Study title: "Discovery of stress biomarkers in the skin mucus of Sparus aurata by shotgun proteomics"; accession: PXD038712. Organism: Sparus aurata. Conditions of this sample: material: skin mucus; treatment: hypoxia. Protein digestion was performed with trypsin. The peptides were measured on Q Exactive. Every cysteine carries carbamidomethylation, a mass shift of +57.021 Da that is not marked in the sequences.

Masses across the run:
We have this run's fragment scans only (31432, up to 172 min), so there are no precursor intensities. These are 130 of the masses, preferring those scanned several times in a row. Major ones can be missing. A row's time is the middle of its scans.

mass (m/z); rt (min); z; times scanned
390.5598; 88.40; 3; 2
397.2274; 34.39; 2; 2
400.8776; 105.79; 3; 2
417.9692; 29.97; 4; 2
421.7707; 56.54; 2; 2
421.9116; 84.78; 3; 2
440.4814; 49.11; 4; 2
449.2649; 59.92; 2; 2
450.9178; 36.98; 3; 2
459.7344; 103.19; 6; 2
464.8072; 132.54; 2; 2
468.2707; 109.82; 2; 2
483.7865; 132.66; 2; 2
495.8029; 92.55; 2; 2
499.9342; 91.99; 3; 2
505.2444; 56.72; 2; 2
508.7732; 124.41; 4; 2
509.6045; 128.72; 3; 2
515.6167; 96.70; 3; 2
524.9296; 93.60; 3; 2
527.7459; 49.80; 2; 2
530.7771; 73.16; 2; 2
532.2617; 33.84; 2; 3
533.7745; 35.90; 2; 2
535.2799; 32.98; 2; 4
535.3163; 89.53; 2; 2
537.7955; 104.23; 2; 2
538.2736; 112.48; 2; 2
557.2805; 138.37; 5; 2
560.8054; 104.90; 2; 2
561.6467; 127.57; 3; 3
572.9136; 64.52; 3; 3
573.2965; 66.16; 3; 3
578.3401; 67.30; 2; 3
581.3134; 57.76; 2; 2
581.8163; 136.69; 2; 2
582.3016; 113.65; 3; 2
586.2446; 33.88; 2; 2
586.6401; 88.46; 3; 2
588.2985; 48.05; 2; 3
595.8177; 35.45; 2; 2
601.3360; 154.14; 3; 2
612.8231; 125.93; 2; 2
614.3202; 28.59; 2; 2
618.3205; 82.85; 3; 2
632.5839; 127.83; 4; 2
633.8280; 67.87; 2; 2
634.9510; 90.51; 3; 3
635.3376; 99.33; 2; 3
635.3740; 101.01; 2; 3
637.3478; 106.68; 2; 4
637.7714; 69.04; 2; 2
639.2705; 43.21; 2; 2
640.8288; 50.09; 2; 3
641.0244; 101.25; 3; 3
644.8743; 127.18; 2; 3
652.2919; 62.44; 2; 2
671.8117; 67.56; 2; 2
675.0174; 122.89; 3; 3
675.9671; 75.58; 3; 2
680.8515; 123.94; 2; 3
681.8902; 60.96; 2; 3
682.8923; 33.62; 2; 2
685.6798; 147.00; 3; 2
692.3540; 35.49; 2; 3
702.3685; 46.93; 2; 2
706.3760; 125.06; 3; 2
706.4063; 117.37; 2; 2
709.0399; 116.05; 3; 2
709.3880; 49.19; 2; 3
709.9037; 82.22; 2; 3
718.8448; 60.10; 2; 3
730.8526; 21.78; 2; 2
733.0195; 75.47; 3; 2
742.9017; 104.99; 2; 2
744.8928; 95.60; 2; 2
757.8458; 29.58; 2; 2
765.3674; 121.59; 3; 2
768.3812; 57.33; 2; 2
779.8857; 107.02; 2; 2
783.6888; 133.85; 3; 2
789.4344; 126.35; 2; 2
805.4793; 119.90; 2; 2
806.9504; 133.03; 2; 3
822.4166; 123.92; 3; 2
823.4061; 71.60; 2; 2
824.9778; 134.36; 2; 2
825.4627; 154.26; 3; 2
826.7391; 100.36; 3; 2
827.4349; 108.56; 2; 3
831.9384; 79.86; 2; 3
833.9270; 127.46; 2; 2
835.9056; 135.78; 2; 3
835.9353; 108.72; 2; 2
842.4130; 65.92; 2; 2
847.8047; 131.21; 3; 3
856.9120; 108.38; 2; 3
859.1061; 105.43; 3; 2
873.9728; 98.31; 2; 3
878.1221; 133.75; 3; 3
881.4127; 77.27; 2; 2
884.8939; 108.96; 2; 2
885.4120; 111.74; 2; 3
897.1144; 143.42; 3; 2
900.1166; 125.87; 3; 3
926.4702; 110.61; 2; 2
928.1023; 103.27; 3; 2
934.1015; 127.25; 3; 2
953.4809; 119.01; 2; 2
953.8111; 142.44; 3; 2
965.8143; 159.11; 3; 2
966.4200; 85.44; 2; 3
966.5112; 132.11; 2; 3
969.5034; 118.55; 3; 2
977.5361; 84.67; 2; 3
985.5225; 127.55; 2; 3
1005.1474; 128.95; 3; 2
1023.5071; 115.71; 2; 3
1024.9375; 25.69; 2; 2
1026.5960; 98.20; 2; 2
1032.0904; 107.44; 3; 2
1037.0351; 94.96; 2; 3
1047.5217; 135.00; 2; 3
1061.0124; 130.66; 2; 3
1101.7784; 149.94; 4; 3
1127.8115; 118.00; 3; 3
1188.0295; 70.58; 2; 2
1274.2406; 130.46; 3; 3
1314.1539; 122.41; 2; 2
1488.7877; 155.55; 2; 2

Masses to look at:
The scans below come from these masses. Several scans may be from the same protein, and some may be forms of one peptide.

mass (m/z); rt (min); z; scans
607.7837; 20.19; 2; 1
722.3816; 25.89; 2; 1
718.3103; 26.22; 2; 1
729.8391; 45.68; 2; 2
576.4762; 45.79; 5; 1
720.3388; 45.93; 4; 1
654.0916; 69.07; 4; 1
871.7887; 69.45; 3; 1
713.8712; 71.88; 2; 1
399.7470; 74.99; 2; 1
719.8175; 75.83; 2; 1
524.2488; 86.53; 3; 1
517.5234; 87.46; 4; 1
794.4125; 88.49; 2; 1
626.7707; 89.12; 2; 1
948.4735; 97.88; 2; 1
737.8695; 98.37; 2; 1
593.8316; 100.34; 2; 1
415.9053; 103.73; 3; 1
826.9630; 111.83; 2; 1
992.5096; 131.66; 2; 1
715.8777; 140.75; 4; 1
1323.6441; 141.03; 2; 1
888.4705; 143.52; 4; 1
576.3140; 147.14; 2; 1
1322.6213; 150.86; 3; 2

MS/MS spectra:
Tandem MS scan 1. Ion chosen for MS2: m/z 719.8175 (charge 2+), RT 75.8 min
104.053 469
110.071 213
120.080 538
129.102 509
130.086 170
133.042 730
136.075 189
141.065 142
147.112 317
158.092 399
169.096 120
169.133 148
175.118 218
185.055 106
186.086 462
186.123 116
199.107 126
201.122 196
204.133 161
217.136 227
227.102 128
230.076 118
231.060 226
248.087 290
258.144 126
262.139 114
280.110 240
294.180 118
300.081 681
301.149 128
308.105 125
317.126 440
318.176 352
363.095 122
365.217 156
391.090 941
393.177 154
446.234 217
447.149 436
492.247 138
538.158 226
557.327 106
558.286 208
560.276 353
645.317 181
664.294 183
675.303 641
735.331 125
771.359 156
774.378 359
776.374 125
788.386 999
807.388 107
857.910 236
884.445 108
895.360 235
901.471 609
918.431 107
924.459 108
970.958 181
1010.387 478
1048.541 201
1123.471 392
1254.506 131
Best match: DDCFILDNGANGK
Match confidence: high, 99%
Next best: n/a
Source protein: Macrophage-capping protein (CAPG, A0A671VU84)
Explained peaks:
- imm F, 120.080
- y1-H2O, 129.102
- y1-NH3, 130.086
- imm C(cam), 133.042
- y1, 147.112
- y2-H2O, 186.123
- y2, 204.133
- b2, 231.060
- y3-NH3, 301.149
- y3, 318.176
- a3, 363.095
- b3, 391.090
- y5, 446.234
- b4, 538.158
- y6, 560.276
- y7, 675.303
- y8-NH3, 771.359
- y8, 788.386
- y9-NH3, 884.445
- y9, 901.471
- y10, 1048.541

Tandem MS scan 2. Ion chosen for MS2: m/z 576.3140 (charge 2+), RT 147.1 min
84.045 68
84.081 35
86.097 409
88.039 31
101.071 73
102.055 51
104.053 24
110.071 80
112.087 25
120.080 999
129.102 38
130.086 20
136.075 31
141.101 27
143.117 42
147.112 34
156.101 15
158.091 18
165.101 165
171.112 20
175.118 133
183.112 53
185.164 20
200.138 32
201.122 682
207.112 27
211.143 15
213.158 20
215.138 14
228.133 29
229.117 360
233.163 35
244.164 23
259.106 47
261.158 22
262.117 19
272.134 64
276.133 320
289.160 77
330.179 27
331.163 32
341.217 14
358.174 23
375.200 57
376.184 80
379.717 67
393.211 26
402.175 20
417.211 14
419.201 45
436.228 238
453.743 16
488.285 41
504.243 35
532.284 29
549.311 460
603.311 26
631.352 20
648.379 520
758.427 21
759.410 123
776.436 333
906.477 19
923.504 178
Best match: DLFQVLFNR
Match confidence: high, 99%
Next best: n/a
Source protein: Cytoplasmic dynein 1 heavy chain 1 (DYNC1H1, A0A671V6I0)
Explained peaks:
- imm Q-NH3, 84.045
- imm L/I, 86.097
- a1, 88.039
- imm Q, 101.071
- imm R-NH3, 112.087
- imm F, 120.080
- y1-NH3, 158.091
- y1, 175.118
- int VL-CO, 185.164
- int QV-CO, 200.138
- a2, 201.122
- int VL, 213.158
- int QV, 228.133
- b2, 229.117
- int LF-CO, 233.163
- int LF, 261.158
- int FN, 262.117
- y2-NH3, 272.134
- int FQ, 276.133
- y2, 289.160
- int QVL, 341.217
- b3-H2O, 358.174
- int FQV, 375.200
- b3, 376.184
- y3-NH3, 419.201
- y3, 436.228
- y7-NH3^2+, 453.743
- int LFQV, 488.285
- b4, 504.243
- y4-NH3, 532.284
- y4, 549.311
- b5, 603.311
- y5-NH3, 631.352
- y5, 648.379
- y6-NH3, 759.410
- y6, 776.436
- y7-NH3, 906.477
- y7, 923.504

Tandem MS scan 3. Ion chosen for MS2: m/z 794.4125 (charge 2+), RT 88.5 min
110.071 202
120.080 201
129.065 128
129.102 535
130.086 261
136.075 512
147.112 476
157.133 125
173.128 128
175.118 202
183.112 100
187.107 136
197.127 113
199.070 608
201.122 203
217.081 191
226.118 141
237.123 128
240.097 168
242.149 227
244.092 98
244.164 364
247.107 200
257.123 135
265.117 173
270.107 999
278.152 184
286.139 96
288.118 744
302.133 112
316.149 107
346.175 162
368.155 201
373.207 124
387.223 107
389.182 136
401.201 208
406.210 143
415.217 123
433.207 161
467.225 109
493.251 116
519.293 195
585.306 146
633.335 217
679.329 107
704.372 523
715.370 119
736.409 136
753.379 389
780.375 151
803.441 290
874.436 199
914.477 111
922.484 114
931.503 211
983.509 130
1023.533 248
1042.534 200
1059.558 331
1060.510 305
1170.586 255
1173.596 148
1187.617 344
Best match: DTAIQQQVANLQMK
Match confidence: high, 99%
Next best: n/a
Source protein: Cytoplasmic dynein 1 heavy chain 1 (DYNC1H1, A0A671V6I0)
Explained peaks:
- y1-H2O, 129.102
- y1-NH3, 130.086
- y1, 147.112
- b2-H2O, 199.070
- b2, 217.081
- int IQ, 242.149
- int QQ, 257.123
- b3-H2O, 270.107
- y2, 278.152
- b3, 288.118
- a4, 373.207
- y3-NH3, 389.182
- b4, 401.201
- y3, 406.210
- y4, 519.293
- y5, 633.335
- y6, 704.372
- y7, 803.441
- y8-NH3, 914.477
- y8, 931.503
- y9-NH3, 1042.534
- y9, 1059.558
- y10-NH3, 1170.586
- y10, 1187.617

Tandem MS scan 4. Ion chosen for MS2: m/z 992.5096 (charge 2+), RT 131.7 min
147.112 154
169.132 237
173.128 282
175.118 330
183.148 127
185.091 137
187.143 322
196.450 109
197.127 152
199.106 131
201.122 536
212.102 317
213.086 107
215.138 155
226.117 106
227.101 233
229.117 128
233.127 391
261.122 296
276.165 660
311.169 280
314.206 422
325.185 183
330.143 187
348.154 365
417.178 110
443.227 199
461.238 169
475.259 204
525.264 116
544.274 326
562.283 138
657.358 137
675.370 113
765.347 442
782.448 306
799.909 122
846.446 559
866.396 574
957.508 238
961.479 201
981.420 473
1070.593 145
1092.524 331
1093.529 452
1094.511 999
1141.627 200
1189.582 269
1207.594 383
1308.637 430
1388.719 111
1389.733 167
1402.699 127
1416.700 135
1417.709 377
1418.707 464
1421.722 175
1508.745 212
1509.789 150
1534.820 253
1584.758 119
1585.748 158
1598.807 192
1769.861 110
Best match: unassigned

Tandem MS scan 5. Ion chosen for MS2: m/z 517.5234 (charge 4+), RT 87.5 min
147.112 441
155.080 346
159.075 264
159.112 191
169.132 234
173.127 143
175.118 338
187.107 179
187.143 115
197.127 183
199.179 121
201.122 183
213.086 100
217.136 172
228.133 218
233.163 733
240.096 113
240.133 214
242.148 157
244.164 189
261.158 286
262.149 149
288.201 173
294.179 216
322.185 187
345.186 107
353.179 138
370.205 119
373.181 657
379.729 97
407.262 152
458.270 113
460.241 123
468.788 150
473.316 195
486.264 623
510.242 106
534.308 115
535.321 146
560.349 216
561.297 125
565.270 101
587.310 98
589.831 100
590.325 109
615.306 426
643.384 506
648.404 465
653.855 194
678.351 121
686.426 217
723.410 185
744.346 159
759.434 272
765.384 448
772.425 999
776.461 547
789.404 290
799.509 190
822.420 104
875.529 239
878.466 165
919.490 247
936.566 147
Best match: RSELEEQQMHLNVGLRK
Match confidence: high, 99%
Next best: n/a
Source protein: Cytoplasmic dynein 1 heavy chain 1 (DYNC1H1, A0A671V6I0)
Explained peaks:
- y1, 147.112
- a3, 345.186
- b3, 373.181
- a4, 458.270
- y8^2+, 468.788
- y4, 473.316
- b4, 486.264
- y9^2+, 534.308
- a5, 587.310
- b5, 615.306
- y11-NH3^2+, 653.855
- y6, 686.426
- b6, 744.346
- y7, 799.509
- y8, 936.566
Probable second peptide in the scan: ASVQLQLFK (2+, m/z 517.31): b2 159.075, y2 294.179, y3 407.262, y4 535.321, y5 648.404, y6 776.461, y7 875.529

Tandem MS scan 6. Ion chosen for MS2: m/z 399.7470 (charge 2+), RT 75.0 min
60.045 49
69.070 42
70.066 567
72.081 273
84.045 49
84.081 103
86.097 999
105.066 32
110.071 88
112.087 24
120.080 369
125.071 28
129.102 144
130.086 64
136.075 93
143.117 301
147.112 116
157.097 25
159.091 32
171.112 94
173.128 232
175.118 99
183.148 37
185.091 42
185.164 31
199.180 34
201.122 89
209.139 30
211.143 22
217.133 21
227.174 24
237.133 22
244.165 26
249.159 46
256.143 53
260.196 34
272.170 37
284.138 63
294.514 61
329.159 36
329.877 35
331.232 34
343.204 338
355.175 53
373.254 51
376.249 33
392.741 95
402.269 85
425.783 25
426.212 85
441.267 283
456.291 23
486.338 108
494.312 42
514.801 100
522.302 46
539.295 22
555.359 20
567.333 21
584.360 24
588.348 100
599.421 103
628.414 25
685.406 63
Best match: IPWAALK
Match confidence: high, 99%
Next best: n/a
Source protein: Cytoplasmic dynein 1 heavy chain 1 (DYNC1H1, A0A671V6I0)
Explained peaks:
- imm P, 70.066
- imm K-NH3, 84.081
- imm L/I, 86.097
- y1-H2O, 129.102
- y1-NH3, 130.086
- y1, 147.112
- imm W, 159.091
- a2, 183.148
- b2, 211.143
- y2, 260.196
- int WAA, 329.159
- y3, 331.232
- y6^2+, 343.204
- int PWA, 355.175
- y4, 402.269
- int PWAA, 426.212
- b5, 539.295
- y5, 588.348
- y6, 685.406

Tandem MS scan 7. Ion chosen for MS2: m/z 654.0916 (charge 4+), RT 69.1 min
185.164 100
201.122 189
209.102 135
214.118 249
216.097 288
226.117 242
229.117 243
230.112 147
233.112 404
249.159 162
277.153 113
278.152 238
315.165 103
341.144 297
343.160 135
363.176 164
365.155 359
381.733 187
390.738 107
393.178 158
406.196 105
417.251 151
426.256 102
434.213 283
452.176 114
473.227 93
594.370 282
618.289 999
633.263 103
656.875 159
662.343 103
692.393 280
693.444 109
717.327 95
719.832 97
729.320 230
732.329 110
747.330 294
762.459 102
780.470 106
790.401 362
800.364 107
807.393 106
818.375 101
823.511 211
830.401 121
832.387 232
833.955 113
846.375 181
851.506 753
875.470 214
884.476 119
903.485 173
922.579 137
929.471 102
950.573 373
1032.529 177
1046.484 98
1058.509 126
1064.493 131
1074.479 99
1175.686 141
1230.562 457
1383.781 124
Best match: VLRPQVSAVPQHAPGETVEPQDMK
Match confidence: high, 99%
Next best: n/a
Source protein: Cytoplasmic dynein 1 heavy chain 1 (DYNC1H1, A0A671V6I0)
Explained peaks:
- a2, 185.164
- int TV, 201.122
- int HA, 209.102
- int PQ, 226.117
- int VE, 229.117
- y2, 278.152
- int QVS, 315.165
- int PQD, 341.144
- int PQH, 363.176
- b7-H2O^2+, 381.733
- b7^2+, 390.738
- y3, 393.178
- b8-H2O^2+, 417.251
- b8^2+, 426.256
- int PQHA, 434.213
- b5, 594.370
- y5, 618.289
- b12^2+, 656.875
- b13^2+, 692.393
- b6, 693.444
- y13^2+, 719.832
- y6-H2O, 729.320
- y6, 747.330
- b7-H2O, 762.459
- b7, 780.470
- a8, 823.511
- y15^2+, 832.387
- b16^2+, 833.955
- b8, 851.506
- b17-H2O^2+, 875.470
- b17^2+, 884.476
- a9, 922.579
- b9, 950.573
- b11, 1175.686
- y11, 1230.562
- b13, 1383.781
Probable second peptide in the scan: LYEIGAGTSEIR (2+, m/z 654.85): b2 277.153, b3 406.196, y6 662.343, y8 790.401, y9 903.485, y10 1032.529

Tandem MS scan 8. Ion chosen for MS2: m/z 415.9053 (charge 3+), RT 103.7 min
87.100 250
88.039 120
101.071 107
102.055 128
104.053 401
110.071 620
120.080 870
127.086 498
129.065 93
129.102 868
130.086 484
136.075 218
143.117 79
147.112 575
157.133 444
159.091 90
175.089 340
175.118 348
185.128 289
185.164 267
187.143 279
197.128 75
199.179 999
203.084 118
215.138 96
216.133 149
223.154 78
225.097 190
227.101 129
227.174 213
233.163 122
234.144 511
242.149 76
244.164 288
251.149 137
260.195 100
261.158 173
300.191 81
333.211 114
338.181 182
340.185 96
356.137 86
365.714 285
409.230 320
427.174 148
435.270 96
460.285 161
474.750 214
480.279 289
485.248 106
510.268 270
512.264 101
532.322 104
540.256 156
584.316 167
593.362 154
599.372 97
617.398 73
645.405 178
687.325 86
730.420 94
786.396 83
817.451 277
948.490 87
Best match: LLAMSHIFVSK
Match confidence: high, 99%
Next best: n/a
Source protein: Cytoplasmic dynein 1 heavy chain 1 (DYNC1H1, A0A671V6I0)
Explained peaks:
- imm M, 104.053
- imm H, 110.071
- imm F, 120.080
- y1-H2O, 129.102
- y1-NH3, 130.086
- y1, 147.112
- int LA-CO, 157.133
- int AM-CO, 175.089
- int LA, 185.128
- a2, 199.179
- int AM, 203.084
- y2-H2O, 216.133
- int HI-CO, 223.154
- int SH, 225.097
- b2, 227.174
- int IF-CO, 233.163
- y2, 234.144
- int HI, 251.149
- int IF, 261.158
- y3, 333.211
- int SHI, 338.181
- int MSH, 356.137
- y6^2+, 365.714
- y7^2+, 409.230
- int AMSH, 427.174
- y8^2+, 474.750
- y4, 480.279
- int SHIF, 485.248
- y9^2+, 510.268
- y5, 593.362
- y6, 730.420
- y7, 817.451
- y8, 948.490

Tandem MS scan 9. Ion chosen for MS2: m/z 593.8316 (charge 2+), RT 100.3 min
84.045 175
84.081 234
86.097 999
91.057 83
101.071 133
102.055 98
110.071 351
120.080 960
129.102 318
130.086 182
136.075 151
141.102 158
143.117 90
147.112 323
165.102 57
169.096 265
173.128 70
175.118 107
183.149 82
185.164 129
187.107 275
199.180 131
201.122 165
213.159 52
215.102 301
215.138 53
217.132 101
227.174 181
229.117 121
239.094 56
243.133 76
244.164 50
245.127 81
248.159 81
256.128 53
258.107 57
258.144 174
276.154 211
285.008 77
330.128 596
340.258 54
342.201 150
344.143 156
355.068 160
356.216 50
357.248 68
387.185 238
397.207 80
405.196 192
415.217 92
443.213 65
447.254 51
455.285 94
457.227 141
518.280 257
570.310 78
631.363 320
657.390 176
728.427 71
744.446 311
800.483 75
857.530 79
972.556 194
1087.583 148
Best match: VDDLLLIEEK
Match confidence: high, 99%
Next best: n/a
Source protein: Cytoplasmic dynein 1 heavy chain 1 (DYNC1H1, A0A671V6I0)
Explained peaks:
- imm E-H2O, 84.045
- imm K-NH3, 84.081
- imm L/I, 86.097
- imm E, 102.055
- y1-H2O, 129.102
- y1-NH3, 130.086
- y1, 147.112
- a2, 187.107
- int LL-CO, 199.180
- int DL-CO, 201.122
- b2, 215.102
- int IE-CO, 215.138
- int LL, 227.174
- int DL, 229.117
- int IE, 243.133
- y2-H2O, 258.144
- y2, 276.154
- b3, 330.128
- int LLL, 340.258
- int DLL, 342.201
- int DDL, 344.143
- int LIE, 356.216
- y3-H2O, 387.185
- y3, 405.196
- a4, 415.217
- b4, 443.213
- int DLLL, 455.285
- int DDLL, 457.227
- y4, 518.280
- y5, 631.363
- y6, 744.446
- y7, 857.530
- y8, 972.556
- y9, 1087.583

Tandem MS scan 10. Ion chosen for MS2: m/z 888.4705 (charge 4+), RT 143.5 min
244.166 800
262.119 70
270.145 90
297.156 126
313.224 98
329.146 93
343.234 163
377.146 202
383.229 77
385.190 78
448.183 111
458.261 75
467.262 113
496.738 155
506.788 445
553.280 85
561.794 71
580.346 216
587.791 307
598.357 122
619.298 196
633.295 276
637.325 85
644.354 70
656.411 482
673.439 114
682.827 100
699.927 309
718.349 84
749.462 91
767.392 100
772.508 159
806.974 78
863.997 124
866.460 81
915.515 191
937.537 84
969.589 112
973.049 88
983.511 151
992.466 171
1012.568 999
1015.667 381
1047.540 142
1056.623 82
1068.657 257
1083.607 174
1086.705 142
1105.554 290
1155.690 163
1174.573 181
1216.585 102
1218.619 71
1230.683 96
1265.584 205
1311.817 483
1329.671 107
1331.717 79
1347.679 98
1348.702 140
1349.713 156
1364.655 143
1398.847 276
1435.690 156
Best match: EIPATLIHEDDLCVAFNDVSPQAPIHILVVPK
Match confidence: fairly high, 90%
Next best: n/a
Source protein: Histidine triad nucleotide binding protein 1 (hint1, A0A671YHM7)
Explained peaks:
- y2, 244.166
- int PAT, 270.145
- int PQA, 297.156
- int NDV, 329.146
- y3, 343.234
- int FND, 377.146
- int IPAT, 383.229
- int AFND, 448.183
- int PQAPIH, 644.354
- y12^2+, 656.411
- int PIHILV, 673.439
- y13^2+, 699.927
- y14^2+, 749.462
- y15^2+, 806.974
- y16^2+, 863.997
- y17^2+, 937.537
- y18^2+, 973.049
- y9, 1015.667
- y10, 1086.705
- b11-H2O, 1216.585
- y12, 1311.817
- b12-H2O, 1329.671
- b12, 1347.679
- y13, 1398.847

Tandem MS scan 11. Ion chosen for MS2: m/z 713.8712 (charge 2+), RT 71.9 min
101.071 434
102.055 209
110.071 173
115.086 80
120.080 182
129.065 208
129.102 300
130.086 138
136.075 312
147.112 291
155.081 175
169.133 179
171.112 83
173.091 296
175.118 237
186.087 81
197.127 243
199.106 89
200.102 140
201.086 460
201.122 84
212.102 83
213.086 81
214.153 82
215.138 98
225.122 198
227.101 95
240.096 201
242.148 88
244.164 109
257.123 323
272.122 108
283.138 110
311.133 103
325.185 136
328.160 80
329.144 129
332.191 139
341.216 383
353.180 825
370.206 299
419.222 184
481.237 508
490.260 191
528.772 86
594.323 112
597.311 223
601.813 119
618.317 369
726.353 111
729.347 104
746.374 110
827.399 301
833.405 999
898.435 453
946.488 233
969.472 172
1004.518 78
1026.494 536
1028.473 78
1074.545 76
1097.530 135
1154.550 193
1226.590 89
Best match: [-17.0265]-QLQQISQGAASGGAK
Match confidence: high, 99%
Next best: n/a
Source protein: Cytoplasmic dynein 1 heavy chain 1 (DYNC1H1, A0A671V6I0)
Explained peaks:
- imm Q, 101.071
- y1-H2O, 129.102
- y1-NH3, 130.086
- y1, 147.112
- int GGA, 186.087
- a2, 197.127
- int GAA, 200.102
- y2-NH3, 201.122
- b2, 225.122
- int QGA, 257.123
- a3, 325.185
- int QGAA, 328.160
- y4, 332.191
- b3, 353.180
- int LQQ, 370.206
- y5, 419.222
- b4, 481.237
- y6, 490.260
- y12-H2O^2+, 528.772
- b5, 594.323
- y8, 618.317
- y9-NH3, 729.347
- y9, 746.374
- y10, 833.405
- y11, 946.488
- y12, 1074.545

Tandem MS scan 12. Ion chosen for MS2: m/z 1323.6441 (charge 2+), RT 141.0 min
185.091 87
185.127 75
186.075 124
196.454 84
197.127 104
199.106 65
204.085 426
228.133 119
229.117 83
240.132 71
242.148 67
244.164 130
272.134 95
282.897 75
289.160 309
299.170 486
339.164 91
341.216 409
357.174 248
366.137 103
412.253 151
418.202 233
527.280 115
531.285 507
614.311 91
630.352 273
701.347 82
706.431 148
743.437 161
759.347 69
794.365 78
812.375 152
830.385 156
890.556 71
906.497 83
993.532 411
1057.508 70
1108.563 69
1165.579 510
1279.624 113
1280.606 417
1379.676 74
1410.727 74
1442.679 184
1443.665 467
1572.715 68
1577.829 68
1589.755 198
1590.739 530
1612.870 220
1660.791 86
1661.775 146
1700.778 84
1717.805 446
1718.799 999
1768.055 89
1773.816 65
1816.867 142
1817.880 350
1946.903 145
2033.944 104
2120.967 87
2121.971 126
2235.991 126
Best match: AVQLDSSEVGAFYNGDSYLVLENR
Match confidence: high, 99%
Next best: n/a
Source protein: Macrophage-capping protein (CAPG, A0A671VU84)
Explained peaks:
- int VQ, 228.133
- int LD, 229.117
- int QL, 242.148
- y2-NH3, 272.134
- y2, 289.160
- b3, 299.170
- int VQL, 341.216
- int QLD, 357.174
- b4, 412.253
- y3, 418.202
- b5, 527.280
- y4, 531.285
- b6, 614.311
- y5, 630.352
- b7, 701.347
- y6, 743.437
- b8-H2O, 812.375
- b8, 830.385
- y7, 906.497
- y8, 993.532
- b11, 1057.508
- y9, 1108.563
- y10, 1165.579
- y11, 1279.624
- y12, 1442.679
- y13-NH3, 1572.715
- y13, 1589.755
- y14, 1660.791
- y15-NH3, 1700.778
- y15, 1717.805
- y16, 1816.867

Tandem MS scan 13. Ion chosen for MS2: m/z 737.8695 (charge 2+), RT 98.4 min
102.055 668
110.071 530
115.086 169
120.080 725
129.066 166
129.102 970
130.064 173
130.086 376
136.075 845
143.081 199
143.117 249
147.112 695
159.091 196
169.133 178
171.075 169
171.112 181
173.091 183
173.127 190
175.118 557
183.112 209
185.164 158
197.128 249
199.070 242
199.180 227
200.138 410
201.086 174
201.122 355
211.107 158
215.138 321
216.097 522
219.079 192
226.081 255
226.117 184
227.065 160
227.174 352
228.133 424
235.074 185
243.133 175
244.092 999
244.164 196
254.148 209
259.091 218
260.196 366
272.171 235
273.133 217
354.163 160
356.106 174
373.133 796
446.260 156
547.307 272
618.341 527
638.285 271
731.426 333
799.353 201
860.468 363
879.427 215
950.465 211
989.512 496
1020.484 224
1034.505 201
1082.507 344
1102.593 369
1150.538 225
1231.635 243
Best match: NEELEEIATADLK
Match confidence: high, 99%
Next best: n/a
Source protein: Immunoglobulin (CD79A) binding protein 1 (IGBP1C, A0A671VTM0)
Explained peaks:
- imm E, 102.055
- y1-H2O, 129.102
- y1-NH3, 130.086
- y1, 147.112
- a2, 216.097
- b2-H2O, 226.081
- b2-NH3, 227.065
- b2, 244.092
- y2, 260.196
- b3-NH3, 356.106
- b3, 373.133
- y4, 446.260
- y5, 547.307
- y6, 618.341
- y7, 731.426
- y8, 860.468
- y9, 989.512
- y10, 1102.593
- y11, 1231.635

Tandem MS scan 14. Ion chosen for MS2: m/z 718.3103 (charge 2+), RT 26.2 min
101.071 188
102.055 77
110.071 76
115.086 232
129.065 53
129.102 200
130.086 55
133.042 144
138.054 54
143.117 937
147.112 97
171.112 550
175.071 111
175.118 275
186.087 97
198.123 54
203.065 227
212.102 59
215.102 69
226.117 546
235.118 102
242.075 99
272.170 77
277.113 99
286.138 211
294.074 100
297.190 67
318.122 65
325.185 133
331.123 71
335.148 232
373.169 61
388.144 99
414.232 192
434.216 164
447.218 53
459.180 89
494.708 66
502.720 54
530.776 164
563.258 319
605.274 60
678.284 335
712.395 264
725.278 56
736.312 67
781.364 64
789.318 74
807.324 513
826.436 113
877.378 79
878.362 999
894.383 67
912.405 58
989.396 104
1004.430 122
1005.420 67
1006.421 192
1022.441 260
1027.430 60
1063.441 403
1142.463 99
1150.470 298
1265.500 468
Best match: AVDSGQAEDEVCR
Match confidence: high, 99%
Next best: n/a
Source protein: Immunoglobulin (CD79A) binding protein 1 (IGBP1C, A0A671VTM0)
Explained peaks:
- imm Q, 101.071
- imm E, 102.055
- imm C(cam), 133.042
- a2, 143.117
- b2, 171.112
- int DS-CO, 175.071
- y1, 175.118
- int GQ, 186.087
- int DS, 203.065
- int VD, 215.102
- b3, 286.138
- y2-NH3, 318.122
- y2, 335.148
- b4, 373.169
- int DSGQ, 388.144
- y3, 434.216
- y8-H2O^2+, 494.708
- y4, 563.258
- y5, 678.284
- y6-H2O, 789.318
- y6, 807.324
- y7, 878.362
- y8-NH3, 989.396
- y8, 1006.421
- y9, 1063.441
- y10, 1150.470
- y11, 1265.500

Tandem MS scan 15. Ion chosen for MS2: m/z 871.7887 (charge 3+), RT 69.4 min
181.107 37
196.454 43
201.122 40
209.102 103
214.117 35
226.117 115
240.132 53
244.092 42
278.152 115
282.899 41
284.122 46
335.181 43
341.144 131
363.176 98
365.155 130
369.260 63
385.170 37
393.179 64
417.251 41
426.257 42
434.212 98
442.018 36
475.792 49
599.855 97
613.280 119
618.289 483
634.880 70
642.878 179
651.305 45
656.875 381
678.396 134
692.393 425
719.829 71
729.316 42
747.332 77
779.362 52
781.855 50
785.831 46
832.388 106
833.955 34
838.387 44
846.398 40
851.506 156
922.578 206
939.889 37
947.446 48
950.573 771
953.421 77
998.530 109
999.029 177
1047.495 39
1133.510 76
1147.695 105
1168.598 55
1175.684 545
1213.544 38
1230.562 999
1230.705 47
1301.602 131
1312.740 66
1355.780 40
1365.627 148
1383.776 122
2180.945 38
Same neutral mass as scan 7, in a different charge state and at about the same time. Shared peaks include scan 7's b16^2+, y2, y3, y5, y6, y11, y13^2+ and y15^2+.
Best match: VLRPQVSAVPQHAPGETVEPQDMK
Match confidence: high, 99%
Next best: n/a
Source protein: Cytoplasmic dynein 1 heavy chain 1 (DYNC1H1, A0A671V6I0)
Explained peaks:
- int HA-CO, 181.107
- int TV, 201.122
- int HA, 209.102
- int PQ, 226.117
- int QD, 244.092
- y2, 278.152
- int PGE, 284.122
- int PQD, 341.144
- int PQH, 363.176
- b3, 369.260
- int PGET, 385.170
- y3, 393.179
- b8-H2O^2+, 417.251
- b8^2+, 426.257
- int PQHA, 434.212
- b9^2+, 475.792
- int PGETVE, 613.280
- y5, 618.289
- y12^2+, 651.305
- b12^2+, 656.875
- b13^2+, 692.393
- y13^2+, 719.829
- y6-H2O, 729.316
- y6, 747.332
- y15^2+, 832.388
- b16^2+, 833.955
- y7, 846.398
- b8, 851.506
- a9, 922.578
- y8, 947.446
- b9, 950.573
- b19^2+, 998.530
- b19^2+ 13C, 999.029
- y10, 1133.510
- a11, 1147.695
- b22^2+, 1168.598
- b11, 1175.684
- y11-NH3, 1213.544
- y11, 1230.562
- y12, 1301.602
- b12, 1312.740
- a13, 1355.780
- b13, 1383.776

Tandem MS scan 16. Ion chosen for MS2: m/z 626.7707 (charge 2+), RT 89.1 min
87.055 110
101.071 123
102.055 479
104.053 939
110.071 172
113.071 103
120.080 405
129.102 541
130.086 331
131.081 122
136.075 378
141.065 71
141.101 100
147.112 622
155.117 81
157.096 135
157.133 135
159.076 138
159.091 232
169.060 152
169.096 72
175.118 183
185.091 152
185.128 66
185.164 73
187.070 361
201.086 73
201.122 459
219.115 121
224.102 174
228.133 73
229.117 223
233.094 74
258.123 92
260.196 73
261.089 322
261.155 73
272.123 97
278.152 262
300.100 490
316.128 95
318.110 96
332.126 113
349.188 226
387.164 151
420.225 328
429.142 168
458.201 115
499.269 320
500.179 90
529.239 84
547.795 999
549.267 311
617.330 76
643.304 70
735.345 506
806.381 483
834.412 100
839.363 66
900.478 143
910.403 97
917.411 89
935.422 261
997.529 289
Best match: EGMEAWEAAMK
Match confidence: high, 99%
Next best: n/a
Source protein: Cytoplasmic dynein 1 heavy chain 1 (DYNC1H1, A0A671V6I0)
Explained peaks:
- a1, 102.055
- imm M, 104.053
- y1-H2O, 129.102
- y1-NH3, 130.086
- y1, 147.112
- a2, 159.076
- imm W, 159.091
- b2-H2O, 169.060
- b2, 187.070
- int EA, 201.086
- int ME-CO, 233.094
- int AW, 258.123
- int ME, 261.089
- int EAA, 272.123
- y2, 278.152
- b3-H2O, 300.100
- int WE, 316.128
- b3, 318.110
- int MEA, 332.126
- y3, 349.188
- int EAW, 387.164
- y4, 420.225
- b4-H2O, 429.142
- int AWEA, 458.201
- b5-H2O, 500.179
- y5, 549.267
- y6, 735.345
- y7, 806.381
- y8-H2O, 917.411
- y8, 935.422

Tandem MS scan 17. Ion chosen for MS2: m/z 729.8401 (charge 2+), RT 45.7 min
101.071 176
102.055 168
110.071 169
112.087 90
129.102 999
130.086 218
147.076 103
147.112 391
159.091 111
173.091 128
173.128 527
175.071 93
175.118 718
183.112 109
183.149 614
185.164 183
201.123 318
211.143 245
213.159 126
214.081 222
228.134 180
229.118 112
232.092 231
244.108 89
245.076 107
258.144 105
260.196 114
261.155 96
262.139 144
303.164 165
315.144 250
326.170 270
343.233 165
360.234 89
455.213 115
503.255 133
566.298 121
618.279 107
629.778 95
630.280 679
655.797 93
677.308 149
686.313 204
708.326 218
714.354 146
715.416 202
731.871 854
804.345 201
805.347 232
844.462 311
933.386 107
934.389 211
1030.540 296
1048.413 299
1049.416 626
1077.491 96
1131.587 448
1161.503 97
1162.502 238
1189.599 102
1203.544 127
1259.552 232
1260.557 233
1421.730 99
Best match: SIPLDEGEDEAQR
Match confidence: high, 99%
Next best: n/a
Source protein: Cytoplasmic dynein 1 heavy chain 1 (DYNC1H1, A0A671V6I0)
Explained peaks:
- imm Q, 101.071
- imm E, 102.055
- imm R-NH3, 112.087
- a2, 173.128
- y1, 175.118
- b2-H2O, 183.112
- b2, 201.123
- int PLD, 326.170
- int PLDE, 455.213
- y4, 503.255
- y5, 618.279
- y11^2+, 629.778
- y12-H2O^2+, 677.308
- y12^2+, 686.313
- y7, 804.345
- y8, 933.386
- y9, 1048.413
- y10, 1161.503

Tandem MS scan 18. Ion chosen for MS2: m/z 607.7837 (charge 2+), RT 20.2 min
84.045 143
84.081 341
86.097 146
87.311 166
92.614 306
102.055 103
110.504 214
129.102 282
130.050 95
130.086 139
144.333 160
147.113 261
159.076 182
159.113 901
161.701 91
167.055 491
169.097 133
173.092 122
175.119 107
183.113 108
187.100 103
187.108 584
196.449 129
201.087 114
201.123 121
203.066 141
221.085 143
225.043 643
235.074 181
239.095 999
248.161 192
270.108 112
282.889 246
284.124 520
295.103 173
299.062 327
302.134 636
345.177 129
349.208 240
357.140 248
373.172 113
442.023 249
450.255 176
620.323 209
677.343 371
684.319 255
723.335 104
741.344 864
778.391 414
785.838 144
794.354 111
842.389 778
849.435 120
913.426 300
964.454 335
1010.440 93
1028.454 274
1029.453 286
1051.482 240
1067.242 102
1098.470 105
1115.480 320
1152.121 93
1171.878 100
Best match: VSDATGSM[+15.9949]TTTK
Match confidence: high, 99%
Next best: n/a
Source protein: Macrophage-capping protein (CAPG, A0A671VU84)
Explained peaks:
- imm K-NH3, 84.081
- y1-H2O, 129.102
- y1-NH3, 130.086
- y1, 147.113
- int TG, 159.076
- a2, 159.113
- b2-H2O, 169.097
- int AT, 173.092
- b2, 187.108
- int SD, 203.066
- int SM[+15.9949], 235.074
- y2, 248.161
- b3-H2O, 284.124
- b3, 302.134
- a4, 345.177
- y3, 349.208
- b4, 373.172
- y4, 450.255
- y6-CH4SO, 620.323
- y7-CH4SO, 677.343
- y6, 684.319
- y7-H2O, 723.335
- y7, 741.344
- y8-CH4SO, 778.391
- y8, 842.389
- y9-CH4SO, 849.435
- y9, 913.426
- y10-CH4SO, 964.454
- y10-H2O, 1010.440
- y10, 1028.454
- y10 13C, 1029.453
- y11-CH4SO, 1051.482
- y11-NH3, 1098.470
- y11, 1115.480

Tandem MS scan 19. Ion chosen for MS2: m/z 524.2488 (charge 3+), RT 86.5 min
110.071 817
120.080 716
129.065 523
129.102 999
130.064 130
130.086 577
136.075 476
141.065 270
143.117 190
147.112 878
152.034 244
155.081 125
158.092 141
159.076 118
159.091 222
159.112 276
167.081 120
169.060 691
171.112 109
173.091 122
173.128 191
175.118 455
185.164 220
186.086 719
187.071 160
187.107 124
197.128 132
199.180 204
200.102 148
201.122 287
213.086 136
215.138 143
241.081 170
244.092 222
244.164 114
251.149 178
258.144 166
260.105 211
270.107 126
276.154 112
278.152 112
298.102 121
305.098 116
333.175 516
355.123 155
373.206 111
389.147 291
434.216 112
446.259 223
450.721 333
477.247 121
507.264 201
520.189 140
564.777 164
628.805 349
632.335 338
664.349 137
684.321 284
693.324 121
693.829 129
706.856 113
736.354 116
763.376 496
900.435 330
Best match: GQEGADLHMWIGEK
Match confidence: high, 99%
Next best: n/a
Source protein: Macrophage-capping protein (CAPG, A0A671VU84)
Explained peaks:
- imm H, 110.071
- int GA, 129.065
- y1-H2O, 129.102
- y1-NH3, 130.086
- int IG-CO, 143.117
- y1, 147.112
- a2, 158.092
- int EG-CO, 159.076
- imm W, 159.091
- b2-NH3, 169.060
- int IG, 171.112
- b2, 186.086
- int EG, 187.071
- int GAD, 244.092
- int LH, 251.149
- y2-H2O, 258.144
- y2, 276.154
- b3-NH3, 298.102
- y3, 333.175
- b4-NH3, 355.123
- y4, 446.259
- y7^2+, 450.721
- y8^2+, 507.264
- y9^2+, 564.777
- y11^2+, 628.805
- y5, 632.335
- y12-H2O^2+, 684.321
- y12^2+, 693.324
- y12^2+ 13C, 693.829
- y6, 763.376
- y7, 900.435

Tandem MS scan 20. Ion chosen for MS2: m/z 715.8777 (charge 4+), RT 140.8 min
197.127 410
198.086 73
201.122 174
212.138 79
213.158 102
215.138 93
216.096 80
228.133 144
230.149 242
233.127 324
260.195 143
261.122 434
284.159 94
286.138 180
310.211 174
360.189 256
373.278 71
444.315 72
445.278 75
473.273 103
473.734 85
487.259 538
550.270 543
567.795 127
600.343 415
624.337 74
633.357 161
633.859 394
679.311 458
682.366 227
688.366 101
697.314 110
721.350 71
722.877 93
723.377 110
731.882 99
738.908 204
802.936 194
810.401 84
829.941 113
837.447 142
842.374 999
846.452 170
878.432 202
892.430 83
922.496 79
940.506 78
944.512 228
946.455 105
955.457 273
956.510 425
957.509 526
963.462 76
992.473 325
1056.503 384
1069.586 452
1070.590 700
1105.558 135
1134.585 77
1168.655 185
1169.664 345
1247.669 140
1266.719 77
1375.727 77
Best match: TKPVAGNLRPEEALQSLTIYEGNFGR
Match confidence: fairly high, 90%
Next best: n/a
Source protein: Cytoplasmic dynein 1 heavy chain 1 (DYNC1H1, A0A671V6I0)
Explained peaks:
- b2-H2O, 212.138
- int VAG, 228.133
- b2, 230.149
- y5, 550.270
- y6, 679.311
- b13^2+, 682.366
- b14^2+, 738.908
- b15^2+, 802.936
- b16-H2O^2+, 837.447
- y7, 842.374
- b16^2+, 846.452
- b18-H2O^2+, 944.512
- y8, 955.457
- y9, 1056.503

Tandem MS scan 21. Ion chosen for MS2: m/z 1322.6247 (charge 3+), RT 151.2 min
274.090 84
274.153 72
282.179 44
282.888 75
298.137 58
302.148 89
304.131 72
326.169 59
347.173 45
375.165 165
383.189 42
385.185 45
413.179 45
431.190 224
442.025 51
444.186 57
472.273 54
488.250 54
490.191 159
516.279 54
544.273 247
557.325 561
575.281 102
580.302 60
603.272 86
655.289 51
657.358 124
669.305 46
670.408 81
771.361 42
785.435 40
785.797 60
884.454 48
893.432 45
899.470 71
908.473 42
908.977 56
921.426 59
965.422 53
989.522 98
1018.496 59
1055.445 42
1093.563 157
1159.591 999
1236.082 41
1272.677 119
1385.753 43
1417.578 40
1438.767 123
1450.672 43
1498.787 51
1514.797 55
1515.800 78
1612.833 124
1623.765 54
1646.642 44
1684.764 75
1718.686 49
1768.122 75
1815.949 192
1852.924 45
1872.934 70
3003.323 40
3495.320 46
Best match: TMAAISSSTDPSSYDGFGPFMPGFELIPYNDIPALEK
Match confidence: fairly high, 90%
Next best: n/a
Source protein: Ornithine aminotransferase, mitochondrial (OAT, A0A671Y5D7)
Explained peaks:
- int IPA, 282.179
- int FGP, 302.148
- b3, 304.131
- int DIP, 326.169
- a4, 347.173
- b4, 375.165
- int PGFE, 431.190
- b5, 488.250
- int PYND, 490.191
- int PGFEL, 544.273
- y5, 557.325
- b6, 575.281
- y10^2+, 580.302
- int PYNDI, 603.272
- int PGFELI, 657.358
- y6, 670.408
- y7, 785.435
- y8, 899.470
- y16^2+, 908.473
- y16^2+ 13C, 908.977
- b10, 965.422
- y10, 1159.591
- y11, 1272.677
- y12, 1385.753
- y13, 1514.797
- y13 13C, 1515.800
- y16, 1815.949

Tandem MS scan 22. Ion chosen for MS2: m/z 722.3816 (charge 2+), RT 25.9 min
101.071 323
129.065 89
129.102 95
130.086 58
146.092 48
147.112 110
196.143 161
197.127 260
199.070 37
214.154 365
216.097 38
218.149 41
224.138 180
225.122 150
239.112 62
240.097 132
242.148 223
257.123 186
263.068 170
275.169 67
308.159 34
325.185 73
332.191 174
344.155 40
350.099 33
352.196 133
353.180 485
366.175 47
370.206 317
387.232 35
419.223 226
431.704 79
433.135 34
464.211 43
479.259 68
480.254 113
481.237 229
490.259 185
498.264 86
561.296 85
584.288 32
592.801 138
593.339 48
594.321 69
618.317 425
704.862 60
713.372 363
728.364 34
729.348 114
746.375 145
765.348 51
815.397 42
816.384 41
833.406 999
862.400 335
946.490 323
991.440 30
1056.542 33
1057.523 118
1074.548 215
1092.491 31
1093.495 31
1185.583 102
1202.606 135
Compared with scan 11, the neutral mass is about 17.02 Da heavier. Shared peaks include scan 11's y4, y5, y6, y8, y9, y10, y11 and y12. Shifted by that mass: that scan's b2 to 242.148, b3 to 370.206, b4 to 498.264.
Best match: QLQQISQGAASGGAK
Match confidence: high, 99%
Next best: n/a
Source protein: Cytoplasmic dynein 1 heavy chain 1 (DYNC1H1, A0A671V6I0)
Explained peaks:
- a1, 101.071
- int GA, 129.065
- y1-H2O, 129.102
- y1-NH3, 130.086
- y1, 147.112
- a2, 214.154
- int SQ, 216.097
- y2, 218.149
- b2-H2O, 224.138
- b2-NH3, 225.122
- b2, 242.148
- int QQ, 257.123
- y3, 275.169
- y4, 332.191
- int SQGA, 344.155
- b3-H2O, 352.196
- b3-NH3, 353.180
- b3, 370.206
- y5, 419.223
- b4-H2O, 480.254
- b4-NH3, 481.237
- y6, 490.259
- b4, 498.264
- y7, 561.296
- y13-H2O^2+, 592.801
- b5-H2O, 593.339
- b5-NH3, 594.321
- y8, 618.317
- precursor-H2O^2+, 713.372
- y9-H2O, 728.364
- y9-NH3, 729.348
- y9, 746.375
- y10-H2O, 815.397
- y10-NH3, 816.384
- y10, 833.406
- y11, 946.490
- y12-H2O, 1056.542
- y12-NH3, 1057.523
- y12, 1074.548
- y13-NH3, 1185.583
- y13, 1202.606
Probable second peptide in the scan: M[+15.9949]DSTEPPYSENR (2+, m/z 721.30): b2 263.068, b3 350.099, y6 765.348, y7 862.400, y8 991.440, y9 1092.491

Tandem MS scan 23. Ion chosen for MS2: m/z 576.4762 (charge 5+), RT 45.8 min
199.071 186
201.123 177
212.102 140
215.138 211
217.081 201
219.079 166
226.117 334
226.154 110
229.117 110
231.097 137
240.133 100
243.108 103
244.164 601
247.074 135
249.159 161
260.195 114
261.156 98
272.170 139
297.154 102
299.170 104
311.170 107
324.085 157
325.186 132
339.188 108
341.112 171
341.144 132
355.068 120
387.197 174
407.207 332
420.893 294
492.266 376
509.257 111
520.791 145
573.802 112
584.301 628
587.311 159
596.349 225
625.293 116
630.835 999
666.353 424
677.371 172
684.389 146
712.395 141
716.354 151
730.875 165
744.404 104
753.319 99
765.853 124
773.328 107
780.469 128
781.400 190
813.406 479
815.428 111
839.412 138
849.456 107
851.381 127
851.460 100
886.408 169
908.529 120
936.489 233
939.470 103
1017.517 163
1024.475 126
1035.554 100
Best match: GQIEDKADVDMDTEAPQVSHKPGGEPK
Match confidence: fairly high, 90%
Next best: n/a
Source protein: Cytoplasmic dynein 1 heavy chain 1 (DYNC1H1, A0A671V6I0)
Explained peaks:
- int PGG, 212.102
- y2-H2O, 226.154
- y2, 244.164
- int APQ, 297.154
- b3, 299.170
- int PQV, 325.186
- int PGGE, 341.144
- y12^3+, 420.893
- y11-NH3^2+, 573.802
- y6, 584.301
- y12^2+, 630.835
- y13^2+, 666.353
- int PQVSHK, 677.371
- y7, 712.395
- y14^2+, 730.875
- y15^2+, 781.400
- y8, 849.456
- y9, 936.489
- y10, 1035.554

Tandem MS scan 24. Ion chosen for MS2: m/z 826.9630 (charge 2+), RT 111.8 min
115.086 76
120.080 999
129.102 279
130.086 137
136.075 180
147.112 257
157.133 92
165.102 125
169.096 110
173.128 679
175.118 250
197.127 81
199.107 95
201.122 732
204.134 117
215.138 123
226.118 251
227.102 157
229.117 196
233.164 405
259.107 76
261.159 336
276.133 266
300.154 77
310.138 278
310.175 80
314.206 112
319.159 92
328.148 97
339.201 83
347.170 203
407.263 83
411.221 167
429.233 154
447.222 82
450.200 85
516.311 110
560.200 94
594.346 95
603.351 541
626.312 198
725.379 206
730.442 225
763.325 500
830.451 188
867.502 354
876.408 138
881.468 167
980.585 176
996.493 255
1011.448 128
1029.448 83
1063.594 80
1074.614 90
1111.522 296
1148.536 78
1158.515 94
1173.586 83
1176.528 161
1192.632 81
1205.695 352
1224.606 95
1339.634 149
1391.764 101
Best match: FLADPQLHTILVER via the M+1 peak
Match confidence: high, 99%
Next best: n/a
Source protein: Cytoplasmic dynein 1 heavy chain 1 (DYNC1H1, A0A671V6I0)
Explained peaks:
- imm F, 120.080
- y1, 175.118
- a2, 233.164
- b2, 261.159
- int LAD, 300.154
- int PQL, 339.201
- b4, 447.222
- y4, 516.311
- y10-H2O^2+, 594.346
- y10^2+, 603.351
- y6, 730.442
- y7, 867.502
- y8, 980.585
- y10, 1205.695
- y12, 1391.764

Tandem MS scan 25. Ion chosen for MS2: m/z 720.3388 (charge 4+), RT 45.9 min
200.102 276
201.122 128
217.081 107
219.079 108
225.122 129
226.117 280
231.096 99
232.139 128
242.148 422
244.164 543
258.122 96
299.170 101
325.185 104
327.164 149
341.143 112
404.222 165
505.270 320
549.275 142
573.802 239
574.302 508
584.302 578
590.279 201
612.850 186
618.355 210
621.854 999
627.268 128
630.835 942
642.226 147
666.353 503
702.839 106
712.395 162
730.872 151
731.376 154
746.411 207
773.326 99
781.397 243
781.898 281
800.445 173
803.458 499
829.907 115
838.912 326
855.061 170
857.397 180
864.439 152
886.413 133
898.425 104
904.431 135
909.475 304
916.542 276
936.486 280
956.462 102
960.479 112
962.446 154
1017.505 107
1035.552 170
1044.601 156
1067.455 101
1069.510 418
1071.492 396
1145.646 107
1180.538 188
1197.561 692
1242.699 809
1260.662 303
The same neutral mass as scan 23, at another charge and at about the same time. Recurring here: scan 23's y6, y7, y9, y10, y12^2+, y13^2+, y14^2+ and y15^2+.
Best match: GQIEDKADVDMDTEAPQVSHKPGGEPK
Match confidence: fairly high, 90%
Next best: n/a
Source protein: Cytoplasmic dynein 1 heavy chain 1 (DYNC1H1, A0A671V6I0)
Explained peaks:
- y2, 244.164
- b3, 299.170
- int PQV, 325.185
- b6-H2O^2+, 327.164
- int PGGE, 341.143
- int PQVSH, 549.275
- y11-NH3^2+, 573.802
- y6, 584.302
- y12^2+, 630.835
- y13^2+, 666.353
- y7, 712.395
- y14^2+, 730.872
- y14^2+ 13C, 731.376
- y15^2+, 781.397
- y15^2+ 13C, 781.898
- y16-H2O^2+, 829.907
- y16^2+, 838.912
- b8, 857.397
- y25^3+, 898.425
- y17^2+, 904.431
- y9, 936.486
- b9, 956.462
- y10, 1035.552
- b10, 1071.492
- y12, 1260.662

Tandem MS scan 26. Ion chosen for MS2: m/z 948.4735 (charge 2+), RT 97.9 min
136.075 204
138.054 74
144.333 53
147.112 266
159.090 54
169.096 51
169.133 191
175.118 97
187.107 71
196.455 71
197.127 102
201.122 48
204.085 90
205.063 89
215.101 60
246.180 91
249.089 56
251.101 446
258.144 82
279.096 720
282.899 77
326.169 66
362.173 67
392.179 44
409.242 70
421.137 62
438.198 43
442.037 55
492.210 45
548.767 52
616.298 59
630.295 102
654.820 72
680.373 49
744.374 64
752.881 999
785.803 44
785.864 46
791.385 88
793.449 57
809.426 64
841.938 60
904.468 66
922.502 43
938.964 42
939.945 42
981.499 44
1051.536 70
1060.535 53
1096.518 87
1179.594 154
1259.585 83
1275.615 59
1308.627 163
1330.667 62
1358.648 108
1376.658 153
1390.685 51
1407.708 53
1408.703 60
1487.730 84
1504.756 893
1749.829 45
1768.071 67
Best match: DYIPVEQEELRDYVK
Match confidence: high, 99%
Next best: n/a
Source protein: Cytoplasmic dynein 1 heavy chain 1 (DYNC1H1, A0A671V6I0)
Explained peaks:
- imm Y, 136.075
- y1, 147.112
- int PV-CO, 169.133
- int PV, 197.127
- y2, 246.180
- a2, 251.101
- b2, 279.096
- int PVE, 326.169
- b3, 392.179
- y3, 409.242
- y10^2+, 654.820
- y5, 680.373
- y12-NH3^2+, 744.374
- y12^2+, 752.881
- y6, 793.449
- y13^2+, 809.426
- y7, 922.502
- precursor-NH3^2+, 939.945
- y8, 1051.536
- y9, 1179.594
- y10, 1308.627
- y11-NH3, 1390.685
- y11, 1407.708
- y11 13C, 1408.703
- y12-NH3, 1487.730
- y12, 1504.756
- b14, 1749.829

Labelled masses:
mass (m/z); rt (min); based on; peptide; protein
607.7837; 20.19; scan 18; VSDATGSM[+15.9949]TTTK; CAPG
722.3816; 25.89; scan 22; QLQQISQGAASGGAK; DYNC1H1
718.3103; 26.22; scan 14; AVDSGQAEDEVCR; IGBP1C
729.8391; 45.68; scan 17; SIPLDEGEDEAQR; DYNC1H1
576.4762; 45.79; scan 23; GQIEDKADVDMDTEAPQVSHKPGGEPK; DYNC1H1
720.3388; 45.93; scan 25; GQIEDKADVDMDTEAPQVSHKPGGEPK; DYNC1H1
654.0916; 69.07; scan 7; VLRPQVSAVPQHAPGETVEPQDMK; DYNC1H1
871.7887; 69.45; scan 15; VLRPQVSAVPQHAPGETVEPQDMK; DYNC1H1
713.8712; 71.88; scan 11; [-17.0265]-QLQQISQGAASGGAK; DYNC1H1
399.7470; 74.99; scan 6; IPWAALK; DYNC1H1
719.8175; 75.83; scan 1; DDCFILDNGANGK; CAPG
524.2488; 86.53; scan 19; GQEGADLHMWIGEK; CAPG
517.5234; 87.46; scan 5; RSELEEQQMHLNVGLRK; DYNC1H1
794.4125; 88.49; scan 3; DTAIQQQVANLQMK; DYNC1H1
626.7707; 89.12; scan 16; EGMEAWEAAMK; DYNC1H1
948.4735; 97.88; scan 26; DYIPVEQEELRDYVK; DYNC1H1
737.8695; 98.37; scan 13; NEELEEIATADLK; IGBP1C
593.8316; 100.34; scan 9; VDDLLLIEEK; DYNC1H1
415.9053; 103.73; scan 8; LLAMSHIFVSK; DYNC1H1
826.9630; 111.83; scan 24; FLADPQLHTILVER via the M+1 peak; DYNC1H1
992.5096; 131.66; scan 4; no label; -
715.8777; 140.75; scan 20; TKPVAGNLRPEEALQSLTIYEGNFGR; DYNC1H1
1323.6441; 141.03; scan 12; AVQLDSSEVGAFYNGDSYLVLENR; CAPG
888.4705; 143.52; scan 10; EIPATLIHEDDLCVAFNDVSPQAPIHILVVPK; hint1
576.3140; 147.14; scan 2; DLFQVLFNR; DYNC1H1
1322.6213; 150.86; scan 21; TMAAISSSTDPSSYDGFGPFMPGFELIPYNDIPALEK; OAT

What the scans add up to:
- Scans 1, 12, 18 and 19: 4 peptides of Macrophage-capping protein (CAPG, A0A671VU84). These scans cover residues 47-84, 266-277 and 292-304 of its 361 residues.
- Scans 2, 3, 5, 6, 7, 8, 9, 11, 15, 16, 17, 20, 22, 23, 24, 25 and 26: 14 peptides of Cytoplasmic dynein 1 heavy chain 1 (DYNC1H1, A0A671V6I0). These scans cover residues 66-79, 481-504, 539-549, 845-854, 926-952, 1227-1240, 1262-1287, 2381-2393, 2876-2890, 3187-3203, 3858-3866, 3997-4007, 4234-4240 and 4483-4497 of its 4640 residues.
- Scans 13 and 14: 2 peptides of Immunoglobulin (CD79A) binding protein 1 (IGBP1C, A0A671VTM0). These scans cover residues 76-88 and 192-204 of its 355 residues.